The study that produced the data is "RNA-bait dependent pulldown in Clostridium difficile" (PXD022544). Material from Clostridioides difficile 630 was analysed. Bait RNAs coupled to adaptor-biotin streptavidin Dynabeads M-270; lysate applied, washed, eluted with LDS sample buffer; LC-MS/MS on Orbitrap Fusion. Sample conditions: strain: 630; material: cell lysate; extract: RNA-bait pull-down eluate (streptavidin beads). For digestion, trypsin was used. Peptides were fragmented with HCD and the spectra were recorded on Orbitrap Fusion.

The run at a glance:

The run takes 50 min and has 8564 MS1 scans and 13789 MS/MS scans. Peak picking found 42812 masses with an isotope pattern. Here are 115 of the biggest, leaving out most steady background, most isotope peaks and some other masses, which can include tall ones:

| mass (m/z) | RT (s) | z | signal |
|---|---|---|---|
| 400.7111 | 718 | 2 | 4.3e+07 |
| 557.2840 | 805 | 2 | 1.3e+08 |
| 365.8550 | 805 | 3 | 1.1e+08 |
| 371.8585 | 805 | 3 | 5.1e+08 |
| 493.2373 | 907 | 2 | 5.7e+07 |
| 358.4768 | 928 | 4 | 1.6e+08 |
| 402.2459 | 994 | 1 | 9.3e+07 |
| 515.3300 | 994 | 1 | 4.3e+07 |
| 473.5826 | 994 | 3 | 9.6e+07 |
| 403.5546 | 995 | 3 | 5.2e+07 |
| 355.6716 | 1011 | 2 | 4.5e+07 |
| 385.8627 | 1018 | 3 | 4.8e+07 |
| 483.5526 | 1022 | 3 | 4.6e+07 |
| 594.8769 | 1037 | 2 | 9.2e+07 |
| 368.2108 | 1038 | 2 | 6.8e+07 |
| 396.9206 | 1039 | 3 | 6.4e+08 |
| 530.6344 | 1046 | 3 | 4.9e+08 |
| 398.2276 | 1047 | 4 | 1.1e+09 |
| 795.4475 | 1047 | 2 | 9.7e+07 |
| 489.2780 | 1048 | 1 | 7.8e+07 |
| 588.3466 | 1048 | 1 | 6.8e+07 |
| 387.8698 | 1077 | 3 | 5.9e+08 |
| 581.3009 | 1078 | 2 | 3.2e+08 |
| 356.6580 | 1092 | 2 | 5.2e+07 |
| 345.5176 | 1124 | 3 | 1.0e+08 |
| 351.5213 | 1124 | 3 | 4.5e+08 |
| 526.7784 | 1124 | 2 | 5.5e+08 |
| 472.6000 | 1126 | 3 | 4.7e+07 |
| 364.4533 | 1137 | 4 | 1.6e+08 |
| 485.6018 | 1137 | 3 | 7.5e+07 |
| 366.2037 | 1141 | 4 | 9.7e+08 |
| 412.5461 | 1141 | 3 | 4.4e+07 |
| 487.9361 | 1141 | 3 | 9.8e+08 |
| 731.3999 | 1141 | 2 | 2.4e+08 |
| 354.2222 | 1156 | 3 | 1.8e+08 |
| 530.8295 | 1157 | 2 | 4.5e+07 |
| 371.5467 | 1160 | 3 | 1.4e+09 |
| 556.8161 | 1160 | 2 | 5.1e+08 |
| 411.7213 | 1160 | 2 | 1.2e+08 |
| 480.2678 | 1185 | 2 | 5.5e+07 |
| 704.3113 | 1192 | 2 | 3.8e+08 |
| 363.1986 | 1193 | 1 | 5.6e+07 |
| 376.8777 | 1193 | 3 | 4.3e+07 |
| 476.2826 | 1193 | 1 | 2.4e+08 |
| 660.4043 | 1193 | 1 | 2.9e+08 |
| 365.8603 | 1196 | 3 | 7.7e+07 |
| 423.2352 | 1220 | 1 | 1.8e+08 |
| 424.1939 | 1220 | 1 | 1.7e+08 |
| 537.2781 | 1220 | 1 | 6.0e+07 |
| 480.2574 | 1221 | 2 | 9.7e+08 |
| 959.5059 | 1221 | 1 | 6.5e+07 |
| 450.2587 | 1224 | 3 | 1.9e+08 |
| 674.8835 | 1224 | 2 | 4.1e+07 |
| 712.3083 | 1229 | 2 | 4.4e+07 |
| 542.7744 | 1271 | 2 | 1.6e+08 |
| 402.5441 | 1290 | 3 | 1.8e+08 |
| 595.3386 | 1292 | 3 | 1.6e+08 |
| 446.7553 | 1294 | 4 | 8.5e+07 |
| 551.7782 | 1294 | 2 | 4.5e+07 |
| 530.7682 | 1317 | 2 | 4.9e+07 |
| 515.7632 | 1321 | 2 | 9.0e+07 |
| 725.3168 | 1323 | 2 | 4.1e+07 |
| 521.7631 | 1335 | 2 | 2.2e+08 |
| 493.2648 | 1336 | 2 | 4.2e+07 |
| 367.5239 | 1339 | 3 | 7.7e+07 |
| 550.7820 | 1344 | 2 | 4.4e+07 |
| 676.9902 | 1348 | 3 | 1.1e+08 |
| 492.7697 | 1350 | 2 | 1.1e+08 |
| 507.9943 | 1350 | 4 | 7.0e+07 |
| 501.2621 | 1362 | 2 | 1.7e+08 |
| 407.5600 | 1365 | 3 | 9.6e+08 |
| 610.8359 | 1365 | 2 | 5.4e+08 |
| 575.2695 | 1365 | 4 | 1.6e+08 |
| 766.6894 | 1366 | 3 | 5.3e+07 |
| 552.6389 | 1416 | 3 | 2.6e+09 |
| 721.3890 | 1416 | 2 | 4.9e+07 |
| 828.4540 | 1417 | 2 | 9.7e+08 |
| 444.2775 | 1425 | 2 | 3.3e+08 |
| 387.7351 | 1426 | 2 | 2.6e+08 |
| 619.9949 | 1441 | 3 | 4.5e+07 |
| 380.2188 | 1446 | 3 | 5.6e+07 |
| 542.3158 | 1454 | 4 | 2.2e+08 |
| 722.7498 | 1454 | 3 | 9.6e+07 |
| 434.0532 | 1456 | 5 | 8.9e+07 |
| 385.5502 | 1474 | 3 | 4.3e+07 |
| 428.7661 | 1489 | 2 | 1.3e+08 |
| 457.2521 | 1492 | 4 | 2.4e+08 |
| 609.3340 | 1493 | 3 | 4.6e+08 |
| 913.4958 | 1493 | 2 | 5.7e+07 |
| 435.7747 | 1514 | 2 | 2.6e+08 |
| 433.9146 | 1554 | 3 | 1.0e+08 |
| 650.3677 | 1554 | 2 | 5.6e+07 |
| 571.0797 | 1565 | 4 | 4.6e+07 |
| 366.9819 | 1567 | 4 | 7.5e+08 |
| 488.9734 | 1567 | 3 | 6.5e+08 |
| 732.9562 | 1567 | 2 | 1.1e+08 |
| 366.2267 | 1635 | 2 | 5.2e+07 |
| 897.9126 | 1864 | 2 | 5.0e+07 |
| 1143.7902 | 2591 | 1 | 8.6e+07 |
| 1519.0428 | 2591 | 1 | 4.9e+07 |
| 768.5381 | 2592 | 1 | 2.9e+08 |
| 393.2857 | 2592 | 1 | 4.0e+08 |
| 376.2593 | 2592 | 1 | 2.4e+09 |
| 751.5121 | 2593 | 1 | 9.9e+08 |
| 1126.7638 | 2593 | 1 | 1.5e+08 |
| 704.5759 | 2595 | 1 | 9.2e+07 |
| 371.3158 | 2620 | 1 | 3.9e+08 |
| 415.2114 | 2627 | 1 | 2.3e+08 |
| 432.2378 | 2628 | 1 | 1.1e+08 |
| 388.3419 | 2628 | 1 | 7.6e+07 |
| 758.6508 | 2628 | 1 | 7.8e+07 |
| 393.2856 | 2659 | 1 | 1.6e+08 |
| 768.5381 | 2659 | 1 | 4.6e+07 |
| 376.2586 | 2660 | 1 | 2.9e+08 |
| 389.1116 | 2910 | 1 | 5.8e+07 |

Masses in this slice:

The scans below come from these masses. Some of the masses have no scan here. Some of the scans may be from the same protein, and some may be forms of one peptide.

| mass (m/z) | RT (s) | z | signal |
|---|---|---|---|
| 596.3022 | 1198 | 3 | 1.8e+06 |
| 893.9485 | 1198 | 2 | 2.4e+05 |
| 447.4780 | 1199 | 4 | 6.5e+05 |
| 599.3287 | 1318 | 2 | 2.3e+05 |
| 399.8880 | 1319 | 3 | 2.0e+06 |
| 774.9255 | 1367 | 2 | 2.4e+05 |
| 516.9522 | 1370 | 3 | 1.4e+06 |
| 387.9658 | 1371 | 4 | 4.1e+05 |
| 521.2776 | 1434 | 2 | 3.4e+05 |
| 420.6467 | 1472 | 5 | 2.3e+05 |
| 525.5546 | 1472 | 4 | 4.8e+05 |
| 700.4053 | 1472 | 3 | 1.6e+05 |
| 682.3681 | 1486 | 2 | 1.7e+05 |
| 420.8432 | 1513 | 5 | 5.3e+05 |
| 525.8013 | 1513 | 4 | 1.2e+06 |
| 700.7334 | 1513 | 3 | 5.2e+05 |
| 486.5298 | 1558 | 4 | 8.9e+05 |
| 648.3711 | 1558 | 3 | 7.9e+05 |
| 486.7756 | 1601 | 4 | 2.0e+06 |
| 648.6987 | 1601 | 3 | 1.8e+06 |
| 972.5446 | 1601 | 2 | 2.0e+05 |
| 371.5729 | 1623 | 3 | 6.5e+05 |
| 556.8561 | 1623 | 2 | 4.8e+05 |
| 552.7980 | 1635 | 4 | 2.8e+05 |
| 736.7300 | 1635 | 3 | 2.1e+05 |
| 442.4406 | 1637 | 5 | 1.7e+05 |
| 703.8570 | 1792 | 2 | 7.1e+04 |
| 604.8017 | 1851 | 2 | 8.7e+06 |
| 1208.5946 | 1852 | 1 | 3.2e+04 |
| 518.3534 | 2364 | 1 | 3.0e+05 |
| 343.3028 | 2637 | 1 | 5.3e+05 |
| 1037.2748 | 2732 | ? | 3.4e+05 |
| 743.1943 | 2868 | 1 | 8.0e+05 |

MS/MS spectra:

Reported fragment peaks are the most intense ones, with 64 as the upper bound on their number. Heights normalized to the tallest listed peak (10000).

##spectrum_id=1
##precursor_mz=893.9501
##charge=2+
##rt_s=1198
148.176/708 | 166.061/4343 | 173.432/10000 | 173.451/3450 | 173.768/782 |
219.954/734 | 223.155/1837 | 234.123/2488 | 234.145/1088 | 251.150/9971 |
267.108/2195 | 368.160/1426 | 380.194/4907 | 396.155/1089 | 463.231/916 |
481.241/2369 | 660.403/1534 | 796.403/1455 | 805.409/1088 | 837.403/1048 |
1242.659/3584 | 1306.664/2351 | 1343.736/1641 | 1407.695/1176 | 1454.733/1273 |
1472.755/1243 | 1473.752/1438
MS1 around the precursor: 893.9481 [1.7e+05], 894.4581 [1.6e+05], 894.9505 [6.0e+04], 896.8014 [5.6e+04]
Labelled peaks: 223.155 (a2), 234.145 (y2), 251.150 (b2), 368.160 (internal-HET), 380.194 (b3), 463.231 (b4-H2O), 481.241 (b4), 805.409 (y14-CH4SO²⁺), 837.403 (y14²⁺), 1242.659 (y11-CH4SO), 1306.664 (y11), 1407.695 (y12), 1472.755 (y13-CH4SO), 1473.752 (y13-CH4SO+i)
Top hit: IHETPSLEKM(+15.99)EELSK
ID confidence: 0.90
Source protein: Ribonuclease R (rnr, Q185A2)

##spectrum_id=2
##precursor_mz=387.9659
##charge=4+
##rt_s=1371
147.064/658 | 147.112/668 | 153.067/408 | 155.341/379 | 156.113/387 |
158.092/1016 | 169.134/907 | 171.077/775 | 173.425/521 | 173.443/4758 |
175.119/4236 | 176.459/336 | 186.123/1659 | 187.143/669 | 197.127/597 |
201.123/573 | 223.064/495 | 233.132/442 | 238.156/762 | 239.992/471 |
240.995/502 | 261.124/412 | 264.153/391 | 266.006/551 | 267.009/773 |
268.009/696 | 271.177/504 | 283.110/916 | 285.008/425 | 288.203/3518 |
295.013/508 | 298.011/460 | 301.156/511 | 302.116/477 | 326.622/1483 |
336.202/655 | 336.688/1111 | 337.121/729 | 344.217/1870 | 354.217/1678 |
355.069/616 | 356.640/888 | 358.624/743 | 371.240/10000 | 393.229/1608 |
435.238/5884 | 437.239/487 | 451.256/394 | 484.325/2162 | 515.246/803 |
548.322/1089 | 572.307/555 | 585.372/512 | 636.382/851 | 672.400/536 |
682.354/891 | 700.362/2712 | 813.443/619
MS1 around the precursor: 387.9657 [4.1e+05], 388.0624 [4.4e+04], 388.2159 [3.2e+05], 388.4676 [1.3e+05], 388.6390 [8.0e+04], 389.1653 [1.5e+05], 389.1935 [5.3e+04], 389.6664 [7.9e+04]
Labelled peaks: 158.092 (y1-NH3), 175.119 (y1), 186.123 (b2), 271.177 (y2-NH3), 288.203 (y2), 371.240 (y3-CH4SO), 435.238 (y3), 484.325 (y4-CH4SO), 548.322 (y4), 572.307 (b5), 585.372 (y5-CH4SO), 672.400 (y6-CH4SO), 700.362 (b7), 813.443 (b8)
Top hit: GKKEEGAISTIM(+15.99)LR
ID confidence: 0.99
Source protein: Ribonuclease R (rnr, Q185A2)

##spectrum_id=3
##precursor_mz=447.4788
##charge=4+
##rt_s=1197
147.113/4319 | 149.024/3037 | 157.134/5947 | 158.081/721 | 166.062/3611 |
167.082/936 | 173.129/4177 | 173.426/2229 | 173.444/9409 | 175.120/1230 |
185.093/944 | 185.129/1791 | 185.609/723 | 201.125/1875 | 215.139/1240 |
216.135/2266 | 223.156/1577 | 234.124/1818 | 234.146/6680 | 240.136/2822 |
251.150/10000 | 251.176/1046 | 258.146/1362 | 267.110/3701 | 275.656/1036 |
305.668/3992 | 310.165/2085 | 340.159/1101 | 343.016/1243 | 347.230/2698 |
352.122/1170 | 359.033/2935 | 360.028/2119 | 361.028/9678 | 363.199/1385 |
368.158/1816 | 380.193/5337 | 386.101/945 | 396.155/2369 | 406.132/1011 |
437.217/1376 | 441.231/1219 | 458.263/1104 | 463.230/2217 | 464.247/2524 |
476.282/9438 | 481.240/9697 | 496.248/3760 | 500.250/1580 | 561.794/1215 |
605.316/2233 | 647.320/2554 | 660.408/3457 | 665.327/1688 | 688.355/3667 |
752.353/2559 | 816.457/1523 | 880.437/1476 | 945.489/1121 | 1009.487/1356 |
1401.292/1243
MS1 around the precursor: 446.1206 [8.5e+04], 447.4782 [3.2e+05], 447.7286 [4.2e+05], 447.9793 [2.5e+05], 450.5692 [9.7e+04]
Same neutral mass as scan 1, in a different charge state and at about the same time. The peaks in common include that scan's b2, b3, b4 and y2.
Labelled peaks: 147.113 (y1), 216.135 (y2-H2O), 223.156 (a2), 234.146 (y2), 251.150 (b2), 347.230 (y3), 368.158 (internal-HET), 380.193 (b3), 458.263 (y4-H2O), 463.230 (b4-H2O), 481.240 (b4), 496.248 (y8-H2O²⁺), 561.794 (y9²⁺), 605.316 (y5), 647.320 (b6-H2O), 665.327 (b6), 688.355 (y6-CH4SO), 752.353 (y6), 880.437 (y7), 945.489 (y8-CH4SO), 1009.487 (y8)
Top hit: IHETPSLEKM(+15.99)EELSK
ID confidence: 0.99
Source protein: Ribonuclease R (rnr, Q185A2)

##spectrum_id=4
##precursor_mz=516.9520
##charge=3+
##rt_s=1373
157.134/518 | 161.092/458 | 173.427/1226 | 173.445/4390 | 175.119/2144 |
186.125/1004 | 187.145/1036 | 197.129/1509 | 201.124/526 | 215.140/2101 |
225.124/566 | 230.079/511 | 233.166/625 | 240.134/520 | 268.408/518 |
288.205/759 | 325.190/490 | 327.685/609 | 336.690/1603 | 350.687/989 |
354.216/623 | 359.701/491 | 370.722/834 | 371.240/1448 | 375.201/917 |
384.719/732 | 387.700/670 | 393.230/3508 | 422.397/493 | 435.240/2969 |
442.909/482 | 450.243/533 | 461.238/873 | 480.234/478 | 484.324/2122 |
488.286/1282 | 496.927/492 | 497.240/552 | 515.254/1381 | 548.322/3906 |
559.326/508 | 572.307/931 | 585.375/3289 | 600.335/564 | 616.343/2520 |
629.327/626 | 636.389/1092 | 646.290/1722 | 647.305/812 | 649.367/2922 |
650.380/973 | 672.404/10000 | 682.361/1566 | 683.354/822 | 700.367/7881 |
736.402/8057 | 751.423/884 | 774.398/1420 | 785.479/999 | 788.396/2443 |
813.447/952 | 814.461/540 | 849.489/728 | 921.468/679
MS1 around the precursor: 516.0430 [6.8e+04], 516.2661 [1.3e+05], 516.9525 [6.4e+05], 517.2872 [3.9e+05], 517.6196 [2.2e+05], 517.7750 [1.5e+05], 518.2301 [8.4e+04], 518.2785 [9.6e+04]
Same neutral mass as scan 2, in a different charge state and at about the same time. Shared peaks include that scan's b2, b5, b7, b8, y1, y2, y3 and y4.
Labelled peaks: 175.119 (y1), 186.125 (b2), 288.205 (y2), 325.190 (y5²⁺), 350.687 (b7²⁺), 359.701 (y6-H2O²⁺), 371.240 (y3-CH4SO), 435.240 (y3), 484.324 (y4-CH4SO), 548.322 (y4), 572.307 (b5), 585.375 (y5-CH4SO), 629.327 (b6), 649.367 (y5), 672.404 (y6-CH4SO), 682.361 (y12²⁺), 700.367 (b7), 736.402 (y6), 813.447 (b8), 849.489 (y7)
Top hit: GKKEEGAISTIM(+15.99)LR
ID confidence: 0.99
Source protein: Ribonuclease R (rnr, Q185A2)

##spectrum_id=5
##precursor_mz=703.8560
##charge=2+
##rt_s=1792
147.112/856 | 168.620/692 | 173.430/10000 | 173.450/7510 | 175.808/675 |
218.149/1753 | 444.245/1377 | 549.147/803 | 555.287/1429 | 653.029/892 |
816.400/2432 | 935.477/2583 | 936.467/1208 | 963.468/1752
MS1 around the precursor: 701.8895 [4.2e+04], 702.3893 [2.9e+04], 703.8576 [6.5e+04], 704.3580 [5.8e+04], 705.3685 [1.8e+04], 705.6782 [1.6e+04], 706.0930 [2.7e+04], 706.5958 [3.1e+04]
Labelled peaks: 147.112 (y1), 218.149 (y2), 444.245 (y4), 555.287 (b5), 816.400 (b7), 935.477 (a8), 963.468 (b8)
Top hit: (+42.01)-RGAIDFNFPEAK
ID confidence: 0.35
Source protein: Ribonuclease R (rnr, Q185A2), if the peptide is right

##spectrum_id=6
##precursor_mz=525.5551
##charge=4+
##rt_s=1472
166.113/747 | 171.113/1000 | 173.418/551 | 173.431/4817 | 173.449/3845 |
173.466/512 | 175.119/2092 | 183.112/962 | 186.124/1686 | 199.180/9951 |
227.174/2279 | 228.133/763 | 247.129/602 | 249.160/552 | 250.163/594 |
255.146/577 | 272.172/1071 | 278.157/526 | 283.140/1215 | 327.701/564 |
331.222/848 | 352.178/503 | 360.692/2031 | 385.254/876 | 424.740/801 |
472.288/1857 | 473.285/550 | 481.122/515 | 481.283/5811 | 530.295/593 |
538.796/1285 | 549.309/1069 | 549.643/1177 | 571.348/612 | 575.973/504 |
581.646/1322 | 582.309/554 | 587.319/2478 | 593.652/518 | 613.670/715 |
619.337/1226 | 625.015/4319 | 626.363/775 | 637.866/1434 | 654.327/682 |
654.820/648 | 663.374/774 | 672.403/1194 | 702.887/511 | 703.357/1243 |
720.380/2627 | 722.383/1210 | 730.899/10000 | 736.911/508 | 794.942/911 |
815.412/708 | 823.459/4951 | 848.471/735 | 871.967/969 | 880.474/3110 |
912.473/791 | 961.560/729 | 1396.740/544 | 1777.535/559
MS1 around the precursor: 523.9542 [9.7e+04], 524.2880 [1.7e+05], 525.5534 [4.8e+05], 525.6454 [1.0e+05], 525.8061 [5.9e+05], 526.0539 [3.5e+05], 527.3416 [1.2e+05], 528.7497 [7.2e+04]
Labelled peaks: 166.113 (y2²⁺), 175.119 (y1), 186.124 (internal-GK), 199.180 (a2), 227.174 (b2), 228.133 (internal-LN), 331.222 (y2), 352.178 (y5-NH3²⁺), 360.692 (y5²⁺), 424.740 (y6²⁺), 481.283 (y7²⁺), 530.295 (y13³⁺), 538.796 (y8²⁺), 549.309 (y14³⁺), 549.643 (y14³⁺+i), 587.319 (y15³⁺), 625.015 (y16³⁺), 626.363 (b12²⁺), 637.866 (y10²⁺), 703.357 (y5-NH3), 720.380 (y5), 722.383 (y12-NH3²⁺), 730.899 (y12²⁺), 794.942 (y13²⁺), 823.459 (y14²⁺), 848.471 (y6), 871.967 (y15-NH3²⁺), 880.474 (y15²⁺), 961.560 (y7)
Top hit: IILNGKGEVVDIKPYERR
ID confidence: 0.99
Source protein: Ribonuclease R (rnr, Q185A2)

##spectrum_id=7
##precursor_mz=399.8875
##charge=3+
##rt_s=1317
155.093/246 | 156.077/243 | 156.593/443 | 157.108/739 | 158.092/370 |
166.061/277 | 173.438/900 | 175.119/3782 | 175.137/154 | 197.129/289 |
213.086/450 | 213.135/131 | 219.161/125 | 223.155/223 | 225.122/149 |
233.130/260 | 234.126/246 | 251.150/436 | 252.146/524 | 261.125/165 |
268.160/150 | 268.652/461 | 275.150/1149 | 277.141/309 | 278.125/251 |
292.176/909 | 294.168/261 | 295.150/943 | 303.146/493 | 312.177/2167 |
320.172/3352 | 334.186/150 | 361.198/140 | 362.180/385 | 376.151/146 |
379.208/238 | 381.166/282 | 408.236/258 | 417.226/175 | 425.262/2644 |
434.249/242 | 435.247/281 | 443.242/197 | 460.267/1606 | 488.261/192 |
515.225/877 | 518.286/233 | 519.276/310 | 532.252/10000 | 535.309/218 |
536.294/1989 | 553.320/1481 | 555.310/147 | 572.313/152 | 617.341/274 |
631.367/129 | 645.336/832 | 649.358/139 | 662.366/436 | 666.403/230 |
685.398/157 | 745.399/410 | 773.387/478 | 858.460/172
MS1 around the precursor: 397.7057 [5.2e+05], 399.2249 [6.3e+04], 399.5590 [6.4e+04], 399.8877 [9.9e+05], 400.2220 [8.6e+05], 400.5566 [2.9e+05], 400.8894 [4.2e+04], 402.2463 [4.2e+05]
Labelled peaks: 156.593 (y2²⁺), 157.108 (y1-H2O), 158.092 (y1-NH3), 175.119 (y1), 213.086 (internal-PD), 213.135 (y3²⁺), 223.155 (internal-IH-CO), 233.130 (internal-YP-CO), 251.150 (internal-IH), 261.125 (internal-YP), 268.652 (y4-NH3²⁺), 292.176 (a2), 294.168 (y2-H2O), 295.150 (y2-NH3), 303.146 (b2-NH3), 312.177 (y2), 320.172 (b2), 376.151 (internal-YPD), 379.208 (internal-QIH), 408.236 (y3-NH3), 417.226 (b3), 425.262 (y3), 515.225 (b4-NH3), 532.252 (b4), 535.309 (y4-H2O), 536.294 (y4-NH3), 553.320 (y4), 617.341 (a5), 645.336 (b5), 666.403 (y5), 745.399 (a6), 773.387 (b6)
Top hit: RYPDLQIHR
ID confidence: 0.99
Source protein: Ribonuclease R (rnr, Q185A2)

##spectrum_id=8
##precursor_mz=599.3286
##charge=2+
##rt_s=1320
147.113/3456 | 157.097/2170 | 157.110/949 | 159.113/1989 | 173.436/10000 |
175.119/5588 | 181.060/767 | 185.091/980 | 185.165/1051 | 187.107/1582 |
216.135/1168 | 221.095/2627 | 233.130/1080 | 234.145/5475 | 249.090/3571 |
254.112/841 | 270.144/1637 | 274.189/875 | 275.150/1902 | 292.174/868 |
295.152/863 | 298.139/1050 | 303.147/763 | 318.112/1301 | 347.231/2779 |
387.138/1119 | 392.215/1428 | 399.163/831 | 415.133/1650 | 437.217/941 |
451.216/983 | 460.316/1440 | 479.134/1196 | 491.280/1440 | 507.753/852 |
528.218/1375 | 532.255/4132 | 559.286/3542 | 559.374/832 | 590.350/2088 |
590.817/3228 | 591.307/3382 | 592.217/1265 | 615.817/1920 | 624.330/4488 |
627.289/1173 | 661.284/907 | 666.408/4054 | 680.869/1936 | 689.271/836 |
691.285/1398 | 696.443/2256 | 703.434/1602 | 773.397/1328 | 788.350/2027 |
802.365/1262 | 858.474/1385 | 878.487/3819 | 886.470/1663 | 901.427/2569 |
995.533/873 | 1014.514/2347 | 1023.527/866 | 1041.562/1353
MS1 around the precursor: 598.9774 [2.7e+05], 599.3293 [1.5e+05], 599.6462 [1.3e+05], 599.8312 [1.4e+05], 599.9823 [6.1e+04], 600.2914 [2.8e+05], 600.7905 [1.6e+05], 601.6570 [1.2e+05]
The same neutral mass as scan 7, in a different charge state and at about the same time. Shared peaks include scan 7's b4, b6, y1 and y5.
Labelled peaks: 157.110 (y1-H2O), 175.119 (y1), 292.174 (a2), 295.152 (y2-NH3), 303.147 (b2-NH3), 532.255 (b4), 590.817 (parent-NH3²⁺), 666.408 (y5), 773.397 (b6), 878.487 (y7), 886.470 (b7), 1023.527 (b8), 1041.562 (y8)
Top hit: RYPDLQIHR
ID confidence: 0.99
Source protein: Ribonuclease R (rnr, Q185A2)

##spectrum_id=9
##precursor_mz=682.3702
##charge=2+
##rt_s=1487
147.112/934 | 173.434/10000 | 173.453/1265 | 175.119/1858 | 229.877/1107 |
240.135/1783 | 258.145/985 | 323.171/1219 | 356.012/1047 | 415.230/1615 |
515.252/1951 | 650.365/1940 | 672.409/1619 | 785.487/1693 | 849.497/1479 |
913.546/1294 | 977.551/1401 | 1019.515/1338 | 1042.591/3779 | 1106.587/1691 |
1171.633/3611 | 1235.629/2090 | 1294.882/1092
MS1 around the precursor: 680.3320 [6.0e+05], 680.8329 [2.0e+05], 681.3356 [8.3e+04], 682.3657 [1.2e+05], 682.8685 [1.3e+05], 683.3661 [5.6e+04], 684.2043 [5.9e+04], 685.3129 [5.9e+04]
Labelled peaks: 175.119 (y1), 240.135 (b2-H2O), 258.145 (b2), 650.365 (parent-CH4SO²⁺), 672.409 (y6-CH4SO), 785.487 (y7-CH4SO), 913.546 (y9-CH4SO), 977.551 (y9), 1042.591 (y10-CH4SO), 1106.587 (y10), 1171.633 (y11-CH4SO), 1235.629 (y11)
Top hit: KEEGAISTIM(+15.99)LR
ID confidence: 0.90
Source protein: Ribonuclease R (rnr, Q185A2)

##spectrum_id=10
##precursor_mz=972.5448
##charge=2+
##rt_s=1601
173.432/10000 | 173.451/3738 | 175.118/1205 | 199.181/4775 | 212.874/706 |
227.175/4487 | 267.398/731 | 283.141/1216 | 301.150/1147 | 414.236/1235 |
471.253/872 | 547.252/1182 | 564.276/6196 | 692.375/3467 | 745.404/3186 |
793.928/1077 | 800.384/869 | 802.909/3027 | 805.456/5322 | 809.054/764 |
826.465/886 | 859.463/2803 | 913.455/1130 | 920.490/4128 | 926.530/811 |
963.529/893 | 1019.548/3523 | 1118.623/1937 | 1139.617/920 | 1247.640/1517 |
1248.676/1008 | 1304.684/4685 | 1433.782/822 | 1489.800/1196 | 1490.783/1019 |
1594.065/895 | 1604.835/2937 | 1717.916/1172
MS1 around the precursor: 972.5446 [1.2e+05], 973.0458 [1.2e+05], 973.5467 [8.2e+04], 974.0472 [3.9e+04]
Relative to scan 6, the neutral mass is about 155.12 Da lighter. Recurring here: that scan's b2 and y1. Shifted by that mass, divided by the ion's charge: scan 6's y15²⁺ to 802.909 (y14²⁺ here).
Labelled peaks: 175.118 (y1), 199.181 (a2), 227.175 (b2), 301.150 (internal-N(+0.98)GK), 414.236 (internal-LN(+0.98)GK), 547.252 (y4-NH3), 564.276 (y4), 692.375 (y5), 745.404 (y13²⁺), 793.928 (y14-H2O²⁺), 802.909 (y14²⁺), 805.456 (y6), 826.465 (b8), 859.463 (y15²⁺), 920.490 (y7), 963.529 (parent-H2O²⁺), 1019.548 (y8), 1118.623 (y9), 1139.617 (b11), 1247.640 (y10), 1304.684 (y11), 1489.800 (y13), 1604.835 (y14), 1717.916 (y15)
Top hit: IILN(+0.98)GKGEVVDIKPYER
ID confidence: 0.99
Source protein: Ribonuclease R (rnr, Q185A2)

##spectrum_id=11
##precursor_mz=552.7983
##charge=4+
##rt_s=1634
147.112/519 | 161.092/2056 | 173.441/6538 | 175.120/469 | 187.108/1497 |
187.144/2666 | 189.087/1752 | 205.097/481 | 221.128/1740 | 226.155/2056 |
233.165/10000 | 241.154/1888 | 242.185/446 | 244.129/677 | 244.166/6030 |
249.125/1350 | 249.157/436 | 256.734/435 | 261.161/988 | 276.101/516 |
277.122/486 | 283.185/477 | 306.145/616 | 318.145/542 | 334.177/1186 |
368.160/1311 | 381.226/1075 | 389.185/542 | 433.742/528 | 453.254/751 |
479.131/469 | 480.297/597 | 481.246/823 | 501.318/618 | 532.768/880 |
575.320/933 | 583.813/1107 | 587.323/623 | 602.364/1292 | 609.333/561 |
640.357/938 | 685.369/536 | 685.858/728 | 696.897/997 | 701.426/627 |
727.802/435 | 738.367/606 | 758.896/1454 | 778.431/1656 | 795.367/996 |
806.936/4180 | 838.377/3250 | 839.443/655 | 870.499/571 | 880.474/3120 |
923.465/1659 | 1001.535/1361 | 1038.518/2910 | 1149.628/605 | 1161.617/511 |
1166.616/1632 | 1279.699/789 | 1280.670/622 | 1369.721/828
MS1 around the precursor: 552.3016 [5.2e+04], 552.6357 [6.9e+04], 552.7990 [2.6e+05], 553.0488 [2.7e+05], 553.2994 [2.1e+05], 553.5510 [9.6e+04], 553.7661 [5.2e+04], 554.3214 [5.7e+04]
Labelled peaks: 147.112 (y1), 161.092 (internal-ST-CO), 189.087 (internal-ST), 205.097 (internal-FG), 221.128 (internal-TF-CO), 226.155 (y2-H2O), 233.165 (a2), 242.185 (internal-IK), 244.129 (internal-DK), 244.166 (y2), 249.125 (internal-TF), 261.161 (b2), 306.145 (internal-TFG), 334.177 (internal-GYI), 368.160 (internal-FGY), 381.226 (y3), 433.742 (y7²⁺), 480.297 (y4), 481.246 (internal-FGYI), 583.813 (y10²⁺), 587.323 (y15³⁺), 609.333 (y5), 640.357 (y11²⁺), 696.897 (y12²⁺), 738.367 (y6), 778.431 (y13²⁺), 806.936 (y14²⁺), 880.474 (y15²⁺), 1038.518 (y9), 1166.616 (y10), 1279.699 (y11)
Top hit: FISTFGYIIKGDKEEVHPK
ID confidence: 0.99
Source protein: Ribonuclease R (rnr, Q185A2)

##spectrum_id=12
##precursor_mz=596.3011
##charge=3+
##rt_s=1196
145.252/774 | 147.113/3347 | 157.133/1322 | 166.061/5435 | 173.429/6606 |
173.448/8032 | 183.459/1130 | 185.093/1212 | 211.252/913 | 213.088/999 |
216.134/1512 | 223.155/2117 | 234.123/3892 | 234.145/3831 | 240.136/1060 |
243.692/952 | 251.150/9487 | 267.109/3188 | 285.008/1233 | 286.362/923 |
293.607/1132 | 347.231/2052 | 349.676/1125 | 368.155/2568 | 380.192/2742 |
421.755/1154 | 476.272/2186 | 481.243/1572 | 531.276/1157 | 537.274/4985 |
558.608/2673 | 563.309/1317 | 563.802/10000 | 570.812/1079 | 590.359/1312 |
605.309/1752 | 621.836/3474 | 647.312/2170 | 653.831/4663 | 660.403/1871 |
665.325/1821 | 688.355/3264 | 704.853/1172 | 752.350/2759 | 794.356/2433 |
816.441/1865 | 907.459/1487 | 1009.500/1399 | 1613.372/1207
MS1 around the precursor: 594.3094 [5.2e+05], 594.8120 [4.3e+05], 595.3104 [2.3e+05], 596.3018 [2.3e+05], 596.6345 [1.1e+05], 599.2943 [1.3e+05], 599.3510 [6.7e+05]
The same neutral mass as scan 1, in a different charge state and at about the same time. The peaks in common include scan 1's b2, b3, b4 and y2.
Labelled peaks: 147.113 (y1), 216.134 (y2-H2O), 223.155 (a2), 234.145 (y2), 251.150 (b2), 347.231 (y3), 368.155 (internal-HET), 380.192 (b3), 476.272 (y4), 481.243 (b4), 558.608 (y14³⁺), 605.309 (y5), 621.836 (y11-CH4SO²⁺), 647.312 (b6-H2O), 653.831 (y11²⁺), 665.325 (b6), 688.355 (y6-CH4SO), 752.350 (y6), 816.441 (y7-CH4SO), 907.459 (b8)
Top hit: IHETPSLEKM(+15.99)EELSK
ID confidence: 0.99
Source protein: Ribonuclease R (rnr, Q185A2)

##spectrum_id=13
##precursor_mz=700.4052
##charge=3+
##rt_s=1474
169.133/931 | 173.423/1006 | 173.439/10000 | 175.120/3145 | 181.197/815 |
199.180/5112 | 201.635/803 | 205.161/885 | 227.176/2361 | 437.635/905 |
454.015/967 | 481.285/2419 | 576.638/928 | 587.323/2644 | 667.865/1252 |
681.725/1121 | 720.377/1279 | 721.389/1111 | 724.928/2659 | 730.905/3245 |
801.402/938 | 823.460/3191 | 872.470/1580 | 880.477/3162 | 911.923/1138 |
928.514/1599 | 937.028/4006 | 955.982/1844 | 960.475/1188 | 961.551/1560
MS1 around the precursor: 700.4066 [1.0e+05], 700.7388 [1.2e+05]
Same neutral mass as scan 6, at another charge and at about the same time. Recurring here: that scan's y1, y5, y7, y7²⁺, y12²⁺, y14²⁺, y15²⁺ and y15³⁺.
Labelled peaks: 175.120 (y1), 199.180 (a2), 227.176 (b2), 481.285 (y7²⁺), 587.323 (y15³⁺), 720.377 (y5), 730.905 (y12²⁺), 823.460 (y14²⁺), 880.477 (y15²⁺), 928.514 (y16-NH3²⁺), 937.028 (y16²⁺), 961.551 (y7)
Top hit: IILNGKGEVVDIKPYERR
ID confidence: 0.90
Source protein: Ribonuclease R (rnr, Q185A2)

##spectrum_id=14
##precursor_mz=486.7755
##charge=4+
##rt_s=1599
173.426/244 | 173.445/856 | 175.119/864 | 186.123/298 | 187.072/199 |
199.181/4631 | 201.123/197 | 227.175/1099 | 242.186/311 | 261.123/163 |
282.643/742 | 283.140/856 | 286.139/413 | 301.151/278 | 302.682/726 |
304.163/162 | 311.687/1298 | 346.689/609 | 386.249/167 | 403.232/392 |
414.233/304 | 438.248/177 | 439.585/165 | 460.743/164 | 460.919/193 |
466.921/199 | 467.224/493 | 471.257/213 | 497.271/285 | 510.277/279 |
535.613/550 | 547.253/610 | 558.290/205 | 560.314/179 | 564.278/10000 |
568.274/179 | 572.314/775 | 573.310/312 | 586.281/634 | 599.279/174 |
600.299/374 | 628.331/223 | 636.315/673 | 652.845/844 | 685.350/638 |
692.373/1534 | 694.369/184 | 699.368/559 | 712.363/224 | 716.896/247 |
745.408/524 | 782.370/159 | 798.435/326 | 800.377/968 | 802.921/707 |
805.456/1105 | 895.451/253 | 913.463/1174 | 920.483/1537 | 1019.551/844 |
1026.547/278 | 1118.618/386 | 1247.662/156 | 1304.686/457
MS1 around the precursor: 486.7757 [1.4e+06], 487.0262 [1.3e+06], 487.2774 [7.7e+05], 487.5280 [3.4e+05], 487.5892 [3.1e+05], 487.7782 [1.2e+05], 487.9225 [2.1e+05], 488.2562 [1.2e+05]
The same neutral mass as scan 10, in a different charge state and at about the same time. The peaks in common include that scan's y6, y7, y8, y9, y10, y11, y13²⁺ and y14²⁺.
Labelled peaks: 175.119 (y1), 186.123 (internal-GK), 187.072 (internal-GE), 199.181 (a2), 227.175 (b2), 242.186 (internal-IK), 261.123 (internal-PY), 282.643 (y4²⁺), 286.139 (internal-LN(+0.98)G), 301.151 (internal-N(+0.98)GK), 304.163 (y2), 346.689 (y5²⁺), 403.232 (y6²⁺), 414.233 (internal-LN(+0.98)GK), 460.743 (y7²⁺), 467.224 (y3), 497.271 (y13³⁺), 510.277 (y8²⁺), 535.613 (y14³⁺), 547.253 (y4-NH3), 564.278 (y4), 573.310 (y15³⁺), 652.845 (y11²⁺), 692.373 (y5), 716.896 (y12²⁺), 745.408 (y13²⁺), 802.921 (y14²⁺), 805.456 (y6), 920.483 (y7), 1019.551 (y8), 1118.618 (y9), 1247.662 (y10), 1304.686 (y11)
Top hit: IILN(+0.98)GKGEVVDIKPYER
ID confidence: 0.98
Source protein: Ribonuclease R (rnr, Q185A2)

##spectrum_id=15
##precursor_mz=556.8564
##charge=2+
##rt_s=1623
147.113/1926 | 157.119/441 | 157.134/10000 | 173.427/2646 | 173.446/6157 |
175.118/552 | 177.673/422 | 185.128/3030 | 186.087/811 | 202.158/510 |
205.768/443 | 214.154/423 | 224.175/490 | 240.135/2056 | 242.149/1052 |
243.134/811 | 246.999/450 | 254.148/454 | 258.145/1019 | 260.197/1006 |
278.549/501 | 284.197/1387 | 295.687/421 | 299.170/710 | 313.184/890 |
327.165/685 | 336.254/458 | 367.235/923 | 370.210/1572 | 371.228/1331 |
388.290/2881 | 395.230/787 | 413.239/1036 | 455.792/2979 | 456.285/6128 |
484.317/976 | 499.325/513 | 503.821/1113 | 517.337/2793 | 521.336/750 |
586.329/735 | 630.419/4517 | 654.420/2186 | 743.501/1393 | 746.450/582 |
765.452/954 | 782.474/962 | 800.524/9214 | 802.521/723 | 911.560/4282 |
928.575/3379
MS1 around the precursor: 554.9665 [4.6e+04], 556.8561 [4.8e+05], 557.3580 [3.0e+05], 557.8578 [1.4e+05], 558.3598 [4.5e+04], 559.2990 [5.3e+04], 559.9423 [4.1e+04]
Labelled peaks: 147.113 (y1), 157.134 (a2), 185.128 (b2), 186.087 (internal-QG), 214.154 (internal-LQ-CO), 240.135 (internal-EK-H2O), 242.149 (internal-LQ), 243.134 (internal-IE), 258.145 (internal-EK), 260.197 (y2), 284.197 (internal-GII), 299.170 (internal-LQG), 313.184 (b3), 370.210 (b4), 371.228 (internal-IEK), 388.290 (y3), 413.239 (internal-GIIE), 455.792 (y8-H2O²⁺), 456.285 (y8-NH3²⁺), 499.325 (y4-H2O), 517.337 (y4), 521.336 (y9²⁺), 630.419 (y5), 743.501 (y6), 800.524 (y7), 911.560 (y8-NH3), 928.575 (y8)
Top hit: ALQGIIEKIK
ID confidence: 0.99
Source protein: Ribonuclease R (rnr, Q185A2)

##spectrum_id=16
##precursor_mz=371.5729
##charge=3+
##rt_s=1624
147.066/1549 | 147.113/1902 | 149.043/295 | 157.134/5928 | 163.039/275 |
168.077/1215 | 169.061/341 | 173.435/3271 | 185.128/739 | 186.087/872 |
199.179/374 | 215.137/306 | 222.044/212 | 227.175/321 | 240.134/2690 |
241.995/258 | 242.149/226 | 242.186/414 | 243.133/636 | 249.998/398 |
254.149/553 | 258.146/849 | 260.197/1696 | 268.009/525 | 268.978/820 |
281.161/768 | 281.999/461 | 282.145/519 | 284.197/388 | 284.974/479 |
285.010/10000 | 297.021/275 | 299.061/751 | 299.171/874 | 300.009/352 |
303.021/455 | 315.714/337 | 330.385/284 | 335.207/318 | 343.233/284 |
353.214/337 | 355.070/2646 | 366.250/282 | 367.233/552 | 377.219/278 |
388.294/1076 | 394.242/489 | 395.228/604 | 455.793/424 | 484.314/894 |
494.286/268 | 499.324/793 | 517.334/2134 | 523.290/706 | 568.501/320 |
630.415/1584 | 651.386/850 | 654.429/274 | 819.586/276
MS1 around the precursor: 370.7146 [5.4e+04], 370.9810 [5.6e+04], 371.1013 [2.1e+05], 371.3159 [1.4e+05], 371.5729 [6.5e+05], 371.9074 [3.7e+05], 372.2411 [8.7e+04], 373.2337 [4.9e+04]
The same neutral mass as scan 15, at another charge and at about the same time. Shared peaks include scan 15's b2, y1, y2, y3, y4 and y5.
Labelled peaks: 147.113 (y1), 157.134 (a2), 185.128 (b2), 242.186 (y2-H2O), 260.197 (y2), 284.197 (internal-GII), 299.171 (internal-LQG), 315.714 (y5²⁺), 388.294 (y3), 455.793 (y8-H2O²⁺), 484.314 (internal-IIEK), 499.324 (y4-H2O), 517.334 (y4), 630.415 (y5)
Top hit: ALQGIIEKIK
ID confidence: 0.99
Source protein: Ribonuclease R (rnr, Q185A2)

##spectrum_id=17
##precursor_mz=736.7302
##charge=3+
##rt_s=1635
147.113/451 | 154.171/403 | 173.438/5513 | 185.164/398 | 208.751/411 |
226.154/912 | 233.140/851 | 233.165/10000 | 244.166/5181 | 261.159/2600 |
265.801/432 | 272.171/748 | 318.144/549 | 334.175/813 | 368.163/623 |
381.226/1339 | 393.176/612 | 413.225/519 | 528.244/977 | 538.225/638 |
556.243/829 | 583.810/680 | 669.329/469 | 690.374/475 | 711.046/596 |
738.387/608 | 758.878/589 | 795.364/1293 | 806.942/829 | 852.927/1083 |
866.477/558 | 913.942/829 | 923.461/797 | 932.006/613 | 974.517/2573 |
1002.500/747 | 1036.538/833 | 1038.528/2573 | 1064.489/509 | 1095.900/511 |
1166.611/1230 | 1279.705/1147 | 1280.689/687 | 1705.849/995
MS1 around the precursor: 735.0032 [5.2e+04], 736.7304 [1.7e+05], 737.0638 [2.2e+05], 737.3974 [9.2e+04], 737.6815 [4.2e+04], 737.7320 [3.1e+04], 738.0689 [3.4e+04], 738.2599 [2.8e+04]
Same neutral mass as scan 11, at another charge and at about the same time. Shared peaks include scan 11's y1, y2, y3, y9, y10, y10²⁺, y11 and y14²⁺.
Labelled peaks: 147.113 (y1), 226.154 (y2-H2O), 233.165 (a2), 244.166 (y2), 261.159 (b2), 334.175 (internal-GYI), 368.163 (internal-FGY), 381.226 (y3), 393.176 (internal-STFG), 583.810 (y10²⁺), 738.387 (y6), 806.942 (y14²⁺), 866.477 (y7), 974.517 (y17²⁺), 1038.528 (y9), 1166.611 (y10), 1279.705 (y11)
Top hit: FISTFGYIIKGDKEEVHPK
ID confidence: 0.99
Source protein: Ribonuclease R (rnr, Q185A2)

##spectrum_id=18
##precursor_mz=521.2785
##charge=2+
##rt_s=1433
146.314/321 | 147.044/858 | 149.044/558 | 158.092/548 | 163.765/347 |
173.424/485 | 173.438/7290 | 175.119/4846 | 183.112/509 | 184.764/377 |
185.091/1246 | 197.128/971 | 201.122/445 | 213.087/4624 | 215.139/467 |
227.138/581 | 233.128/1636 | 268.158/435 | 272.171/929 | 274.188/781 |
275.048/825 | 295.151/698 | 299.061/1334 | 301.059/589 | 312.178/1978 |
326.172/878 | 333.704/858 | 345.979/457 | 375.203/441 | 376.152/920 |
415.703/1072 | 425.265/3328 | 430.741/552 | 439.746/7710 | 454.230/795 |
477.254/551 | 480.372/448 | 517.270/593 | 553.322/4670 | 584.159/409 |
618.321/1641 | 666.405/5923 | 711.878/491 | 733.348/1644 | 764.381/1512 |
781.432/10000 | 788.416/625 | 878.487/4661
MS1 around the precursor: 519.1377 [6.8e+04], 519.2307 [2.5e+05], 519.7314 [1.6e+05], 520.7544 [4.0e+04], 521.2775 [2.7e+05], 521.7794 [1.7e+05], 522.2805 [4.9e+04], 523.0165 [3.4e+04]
Against scan 7, this peptide measures about 156.10 Da lighter. Recurring here: that scan's y1, y2, y3, y4 and y5. Shifted by that mass: that scan's b4 to 376.152 (b3 here).
Labelled peaks: 158.092 (y1-NH3), 175.119 (y1), 185.091 (internal-PD-CO), 213.087 (internal-PD), 233.128 (a2), 295.151 (y2-NH3), 312.178 (y2), 326.172 (internal-PDL), 333.704 (y5²⁺), 376.152 (b3), 425.265 (y3), 430.741 (y7-H2O²⁺), 439.746 (y7²⁺), 454.230 (internal-PDLQ), 553.322 (y4), 666.405 (y5), 781.432 (y6), 878.487 (y7)
Top hit: YPDLQIHR
ID confidence: 0.99
Source protein: Ribonuclease R (rnr, Q185A2)

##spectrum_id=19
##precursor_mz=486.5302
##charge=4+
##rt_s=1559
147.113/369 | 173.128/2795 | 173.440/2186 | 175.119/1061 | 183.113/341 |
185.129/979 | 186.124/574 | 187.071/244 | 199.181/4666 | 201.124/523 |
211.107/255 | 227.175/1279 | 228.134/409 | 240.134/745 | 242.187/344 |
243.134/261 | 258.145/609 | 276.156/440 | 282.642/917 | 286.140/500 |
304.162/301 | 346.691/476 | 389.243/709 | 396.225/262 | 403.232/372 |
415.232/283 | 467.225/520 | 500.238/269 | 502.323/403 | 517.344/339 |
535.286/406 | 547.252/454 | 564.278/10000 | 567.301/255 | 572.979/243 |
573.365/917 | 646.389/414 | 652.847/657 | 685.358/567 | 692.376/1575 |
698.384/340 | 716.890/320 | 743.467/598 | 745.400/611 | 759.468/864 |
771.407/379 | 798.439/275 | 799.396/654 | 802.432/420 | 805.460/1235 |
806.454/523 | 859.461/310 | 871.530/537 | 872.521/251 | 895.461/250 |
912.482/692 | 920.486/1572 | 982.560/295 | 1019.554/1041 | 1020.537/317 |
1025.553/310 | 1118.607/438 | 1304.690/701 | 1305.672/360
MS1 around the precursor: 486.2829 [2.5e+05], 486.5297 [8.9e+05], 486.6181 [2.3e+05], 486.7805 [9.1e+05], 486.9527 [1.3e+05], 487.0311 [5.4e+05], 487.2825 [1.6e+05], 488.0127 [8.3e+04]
Against scan 14, the neutral mass is about 0.98 Da lighter. Recurring here: scan 14's y6²⁺, y7, y8, y9, y11, y11²⁺, y12²⁺ and y13²⁺. Moved by the same mass, divided by the ion's charge: scan 14's y14²⁺ to 802.432, y14³⁺ to 535.286, y15³⁺ to 572.979.
Labelled peaks: 175.119 (y1), 186.124 (internal-GK), 187.071 (internal-GE), 199.181 (a2), 227.175 (b2), 228.134 (internal-LN), 242.187 (internal-IK), 282.642 (y4²⁺), 286.140 (internal-GEV), 304.162 (y2), 346.691 (y5²⁺), 403.232 (y6²⁺), 467.225 (y3), 535.286 (y14³⁺), 547.252 (y4-NH3), 564.278 (y4), 572.979 (y15³⁺), 652.847 (y11²⁺), 692.376 (y5), 716.890 (y12²⁺), 745.400 (y13²⁺), 802.432 (y14²⁺), 805.460 (y6), 920.486 (y7), 1019.554 (y8), 1118.607 (y9), 1304.690 (y11)
Top hit: IILNGKGEVVDIKPYER
ID confidence: 0.99
Source protein: Ribonuclease R (rnr, Q185A2)

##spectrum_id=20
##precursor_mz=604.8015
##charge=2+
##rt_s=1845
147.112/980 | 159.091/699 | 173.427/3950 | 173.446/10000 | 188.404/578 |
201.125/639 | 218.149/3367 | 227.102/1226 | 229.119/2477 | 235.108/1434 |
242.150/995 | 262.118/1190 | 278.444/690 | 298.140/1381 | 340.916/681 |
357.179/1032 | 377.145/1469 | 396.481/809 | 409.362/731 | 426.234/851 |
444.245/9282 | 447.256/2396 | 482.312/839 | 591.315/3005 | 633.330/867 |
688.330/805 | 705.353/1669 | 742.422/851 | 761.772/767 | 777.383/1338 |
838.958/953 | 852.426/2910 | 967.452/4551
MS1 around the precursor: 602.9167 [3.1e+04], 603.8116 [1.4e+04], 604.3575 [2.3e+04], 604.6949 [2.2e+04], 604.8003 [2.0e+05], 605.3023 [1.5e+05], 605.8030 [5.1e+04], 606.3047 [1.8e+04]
Labelled peaks: 147.112 (y1), 201.125 (y2-NH3), 218.149 (y2), 227.102 (internal-PE), 229.119 (internal-ID), 242.150 (b3), 262.118 (internal-FN), 298.140 (internal-PEA), 357.179 (b4), 377.145 (internal-DFN), 426.234 (y4-H2O), 444.245 (y4), 591.315 (y5), 688.330 (y6-NH3), 705.353 (y6), 852.426 (y7), 967.452 (y8)
Top hit: GAIDFNFPEAK
ID confidence: 0.99
Source protein: Ribonuclease R (rnr, Q185A2)

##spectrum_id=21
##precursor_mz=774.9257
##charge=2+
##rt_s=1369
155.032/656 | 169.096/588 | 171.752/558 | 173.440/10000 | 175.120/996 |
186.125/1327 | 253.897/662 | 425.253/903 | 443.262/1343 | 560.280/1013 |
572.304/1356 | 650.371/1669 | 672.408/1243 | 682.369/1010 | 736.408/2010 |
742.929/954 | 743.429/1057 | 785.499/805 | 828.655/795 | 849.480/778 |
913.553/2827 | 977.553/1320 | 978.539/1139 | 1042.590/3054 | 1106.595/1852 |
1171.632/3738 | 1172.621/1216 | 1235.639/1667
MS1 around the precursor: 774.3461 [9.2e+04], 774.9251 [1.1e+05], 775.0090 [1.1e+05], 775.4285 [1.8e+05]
Same neutral mass as scan 2, at another charge and at about the same time. Recurring here: scan 2's b2, b5 and y1.
Labelled peaks: 169.096 (b2-NH3), 175.120 (y1), 186.125 (b2), 425.253 (y7²⁺), 443.262 (b4), 572.304 (b5), 650.371 (y12-CH4SO²⁺), 672.408 (y6-CH4SO), 682.369 (y12²⁺), 736.408 (y6), 742.929 (parent-CH4SO²⁺), 743.429 (parent-CH4SO²⁺+i), 849.480 (y7), 913.553 (y9-CH4SO), 977.553 (y9), 1042.590 (y10-CH4SO), 1106.595 (y10), 1171.632 (y11-CH4SO), 1235.639 (y11)
Top hit: GKKEEGAISTIM(+15.99)LR
ID confidence: 0.99
Source protein: Ribonuclease R (rnr, Q185A2)

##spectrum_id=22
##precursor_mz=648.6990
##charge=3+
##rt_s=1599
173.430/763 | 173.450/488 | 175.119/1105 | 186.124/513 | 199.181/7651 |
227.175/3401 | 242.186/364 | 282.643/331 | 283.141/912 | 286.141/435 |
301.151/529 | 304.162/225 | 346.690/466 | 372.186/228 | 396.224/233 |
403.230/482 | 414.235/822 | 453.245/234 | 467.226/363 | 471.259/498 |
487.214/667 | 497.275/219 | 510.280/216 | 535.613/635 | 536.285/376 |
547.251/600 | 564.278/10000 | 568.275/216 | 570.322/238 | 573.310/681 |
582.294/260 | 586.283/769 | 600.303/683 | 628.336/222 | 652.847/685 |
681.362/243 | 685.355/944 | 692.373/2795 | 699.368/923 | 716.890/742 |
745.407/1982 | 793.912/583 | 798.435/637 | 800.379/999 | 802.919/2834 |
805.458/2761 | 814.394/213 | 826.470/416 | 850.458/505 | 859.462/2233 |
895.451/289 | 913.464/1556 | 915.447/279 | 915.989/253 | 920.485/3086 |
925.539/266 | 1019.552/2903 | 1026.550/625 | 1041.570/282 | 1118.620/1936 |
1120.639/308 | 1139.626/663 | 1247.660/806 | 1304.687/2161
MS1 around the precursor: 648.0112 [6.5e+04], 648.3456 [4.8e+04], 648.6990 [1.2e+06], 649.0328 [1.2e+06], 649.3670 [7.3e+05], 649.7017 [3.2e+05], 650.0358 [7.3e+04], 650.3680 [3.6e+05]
Same neutral mass as scan 10, at another charge and at about the same time. Shared peaks include that scan's y7, y8, y9, y10, y11, y13²⁺, y14²⁺ and y15²⁺.
Labelled peaks: 175.119 (y1), 186.124 (internal-GK), 199.181 (a2), 227.175 (b2), 242.186 (internal-IK), 282.643 (y4²⁺), 286.141 (internal-LN(+0.98)G), 301.151 (internal-N(+0.98)GK), 304.162 (y2), 346.690 (y5²⁺), 372.186 (internal-GKGE), 403.230 (y6²⁺), 414.235 (internal-LN(+0.98)GK), 467.226 (y3), 510.280 (y8²⁺), 535.613 (y14³⁺), 547.251 (y4-NH3), 564.278 (y4), 570.322 (b11²⁺), 573.310 (y15³⁺), 652.847 (y11²⁺), 692.373 (y5), 716.890 (y12²⁺), 745.407 (y13²⁺), 793.912 (y14-H2O²⁺), 802.919 (y14²⁺), 805.458 (y6), 826.470 (b8), 850.458 (y15-H2O²⁺), 859.462 (y15²⁺), 920.485 (y7), 925.539 (b9), 1019.552 (y8), 1118.620 (y9), 1139.626 (b11), 1247.660 (y10), 1304.687 (y11)
Top hit: IILN(+0.98)GKGEVVDIKPYER
ID confidence: 0.99
Source protein: Ribonuclease R (rnr, Q185A2)

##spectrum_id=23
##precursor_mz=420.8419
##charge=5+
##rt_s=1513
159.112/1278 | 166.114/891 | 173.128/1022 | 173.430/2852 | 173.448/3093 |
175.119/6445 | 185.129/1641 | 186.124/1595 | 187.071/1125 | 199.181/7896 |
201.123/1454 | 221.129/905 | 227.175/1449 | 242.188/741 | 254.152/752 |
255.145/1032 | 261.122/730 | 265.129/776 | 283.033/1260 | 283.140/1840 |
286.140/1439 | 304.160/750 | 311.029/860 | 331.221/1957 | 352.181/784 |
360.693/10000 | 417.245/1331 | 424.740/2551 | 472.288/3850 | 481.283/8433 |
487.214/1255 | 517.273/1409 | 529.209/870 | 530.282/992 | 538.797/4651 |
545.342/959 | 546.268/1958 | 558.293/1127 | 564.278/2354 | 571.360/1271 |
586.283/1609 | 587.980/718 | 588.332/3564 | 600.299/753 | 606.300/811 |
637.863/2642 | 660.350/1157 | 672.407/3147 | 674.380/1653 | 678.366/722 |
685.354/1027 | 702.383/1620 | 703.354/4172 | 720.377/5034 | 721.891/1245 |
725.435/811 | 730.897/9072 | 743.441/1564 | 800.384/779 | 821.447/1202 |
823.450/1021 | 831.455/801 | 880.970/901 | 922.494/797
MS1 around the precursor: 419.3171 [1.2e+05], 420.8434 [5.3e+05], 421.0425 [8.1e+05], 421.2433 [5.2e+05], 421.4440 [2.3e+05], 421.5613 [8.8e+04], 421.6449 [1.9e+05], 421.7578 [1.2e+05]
Against scan 13, the neutral mass is about 0.98 Da heavier. The peaks in common include scan 13's b2, y1, y5, y7²⁺, y12²⁺ and y14²⁺. Moved by the same mass, divided by the ion's charge: that scan's y15²⁺ to 880.970.
Labelled peaks: 166.114 (y2²⁺), 175.119 (y1), 186.124 (internal-GK), 187.071 (internal-GE), 199.181 (a2), 227.175 (b2), 242.188 (internal-IK), 261.122 (internal-PY), 286.140 (internal-LN(+0.98)G), 331.221 (y2), 352.181 (y5-NH3²⁺), 360.693 (y5²⁺), 424.740 (y6²⁺), 481.283 (y7²⁺), 530.282 (y8-NH3²⁺), 538.797 (y8²⁺), 546.268 (internal-PYER), 588.332 (y9²⁺), 606.300 (y4-NH3), 637.863 (y10²⁺), 702.383 (y11²⁺), 703.354 (y5-NH3), 720.377 (y5), 721.891 (y12-H2O²⁺), 730.897 (y12²⁺), 823.450 (y14²⁺), 880.970 (y15²⁺)
Top hit: IILN(+0.98)GKGEVVDIKPYERR
ID confidence: 0.90
Source protein: Ribonuclease R (rnr, Q185A2)

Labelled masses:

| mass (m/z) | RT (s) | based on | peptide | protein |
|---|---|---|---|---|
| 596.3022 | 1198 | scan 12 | IHETPSLEKM(+15.99)EELSK | rnr |
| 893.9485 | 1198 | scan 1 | IHETPSLEKM(+15.99)EELSK | rnr |
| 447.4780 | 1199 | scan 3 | IHETPSLEKM(+15.99)EELSK | rnr |
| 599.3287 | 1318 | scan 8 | RYPDLQIHR | rnr |
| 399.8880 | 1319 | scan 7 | RYPDLQIHR | rnr |
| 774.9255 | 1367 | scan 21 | GKKEEGAISTIM(+15.99)LR | rnr |
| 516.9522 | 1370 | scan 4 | GKKEEGAISTIM(+15.99)LR | rnr |
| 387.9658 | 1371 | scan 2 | GKKEEGAISTIM(+15.99)LR | rnr |
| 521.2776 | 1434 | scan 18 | YPDLQIHR | rnr |
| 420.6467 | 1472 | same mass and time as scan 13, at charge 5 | IILNGKGEVVDIKPYERR | rnr |
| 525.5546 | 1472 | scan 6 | IILNGKGEVVDIKPYERR | rnr |
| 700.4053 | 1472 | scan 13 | IILNGKGEVVDIKPYERR | rnr |
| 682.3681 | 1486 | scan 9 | KEEGAISTIM(+15.99)LR | rnr |
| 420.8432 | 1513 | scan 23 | IILN(+0.98)GKGEVVDIKPYERR | rnr |
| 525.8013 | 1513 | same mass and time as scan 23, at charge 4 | IILN(+0.98)GKGEVVDIKPYERR | rnr |
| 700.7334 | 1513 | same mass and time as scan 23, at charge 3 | IILN(+0.98)GKGEVVDIKPYERR | rnr |
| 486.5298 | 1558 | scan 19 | IILNGKGEVVDIKPYER | rnr |
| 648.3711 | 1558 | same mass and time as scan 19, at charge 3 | IILNGKGEVVDIKPYER | rnr |
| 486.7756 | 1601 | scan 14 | IILN(+0.98)GKGEVVDIKPYER | rnr |
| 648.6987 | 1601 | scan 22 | IILN(+0.98)GKGEVVDIKPYER | rnr |
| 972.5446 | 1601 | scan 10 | IILN(+0.98)GKGEVVDIKPYER | rnr |
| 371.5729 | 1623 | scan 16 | ALQGIIEKIK | rnr |
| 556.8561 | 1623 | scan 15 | ALQGIIEKIK | rnr |
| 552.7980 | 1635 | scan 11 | FISTFGYIIKGDKEEVHPK | rnr |
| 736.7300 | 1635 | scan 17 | FISTFGYIIKGDKEEVHPK | rnr |
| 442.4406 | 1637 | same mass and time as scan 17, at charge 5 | FISTFGYIIKGDKEEVHPK | rnr |
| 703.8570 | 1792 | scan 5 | (+42.01)-RGAIDFNFPEAK (only a guess) | rnr, if the peptide is right |
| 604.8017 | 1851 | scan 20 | GAIDFNFPEAK | rnr |
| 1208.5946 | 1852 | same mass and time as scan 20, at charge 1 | GAIDFNFPEAK | rnr |
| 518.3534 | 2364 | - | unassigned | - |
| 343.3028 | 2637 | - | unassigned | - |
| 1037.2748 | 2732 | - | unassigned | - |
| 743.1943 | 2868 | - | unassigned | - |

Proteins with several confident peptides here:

- Scans 1, 2, 3, 4, 6, 7, 8, 9, 10, 11, 12, 13, 14, 15, 16, 17, 18, 19, 20, 21, 22 and 23: 10 peptides of Ribonuclease R (rnr, Q185A2). These scans cover residues 413-441, 473-530 and 561-569 of its 711 residues. Scan 5 may belong here too.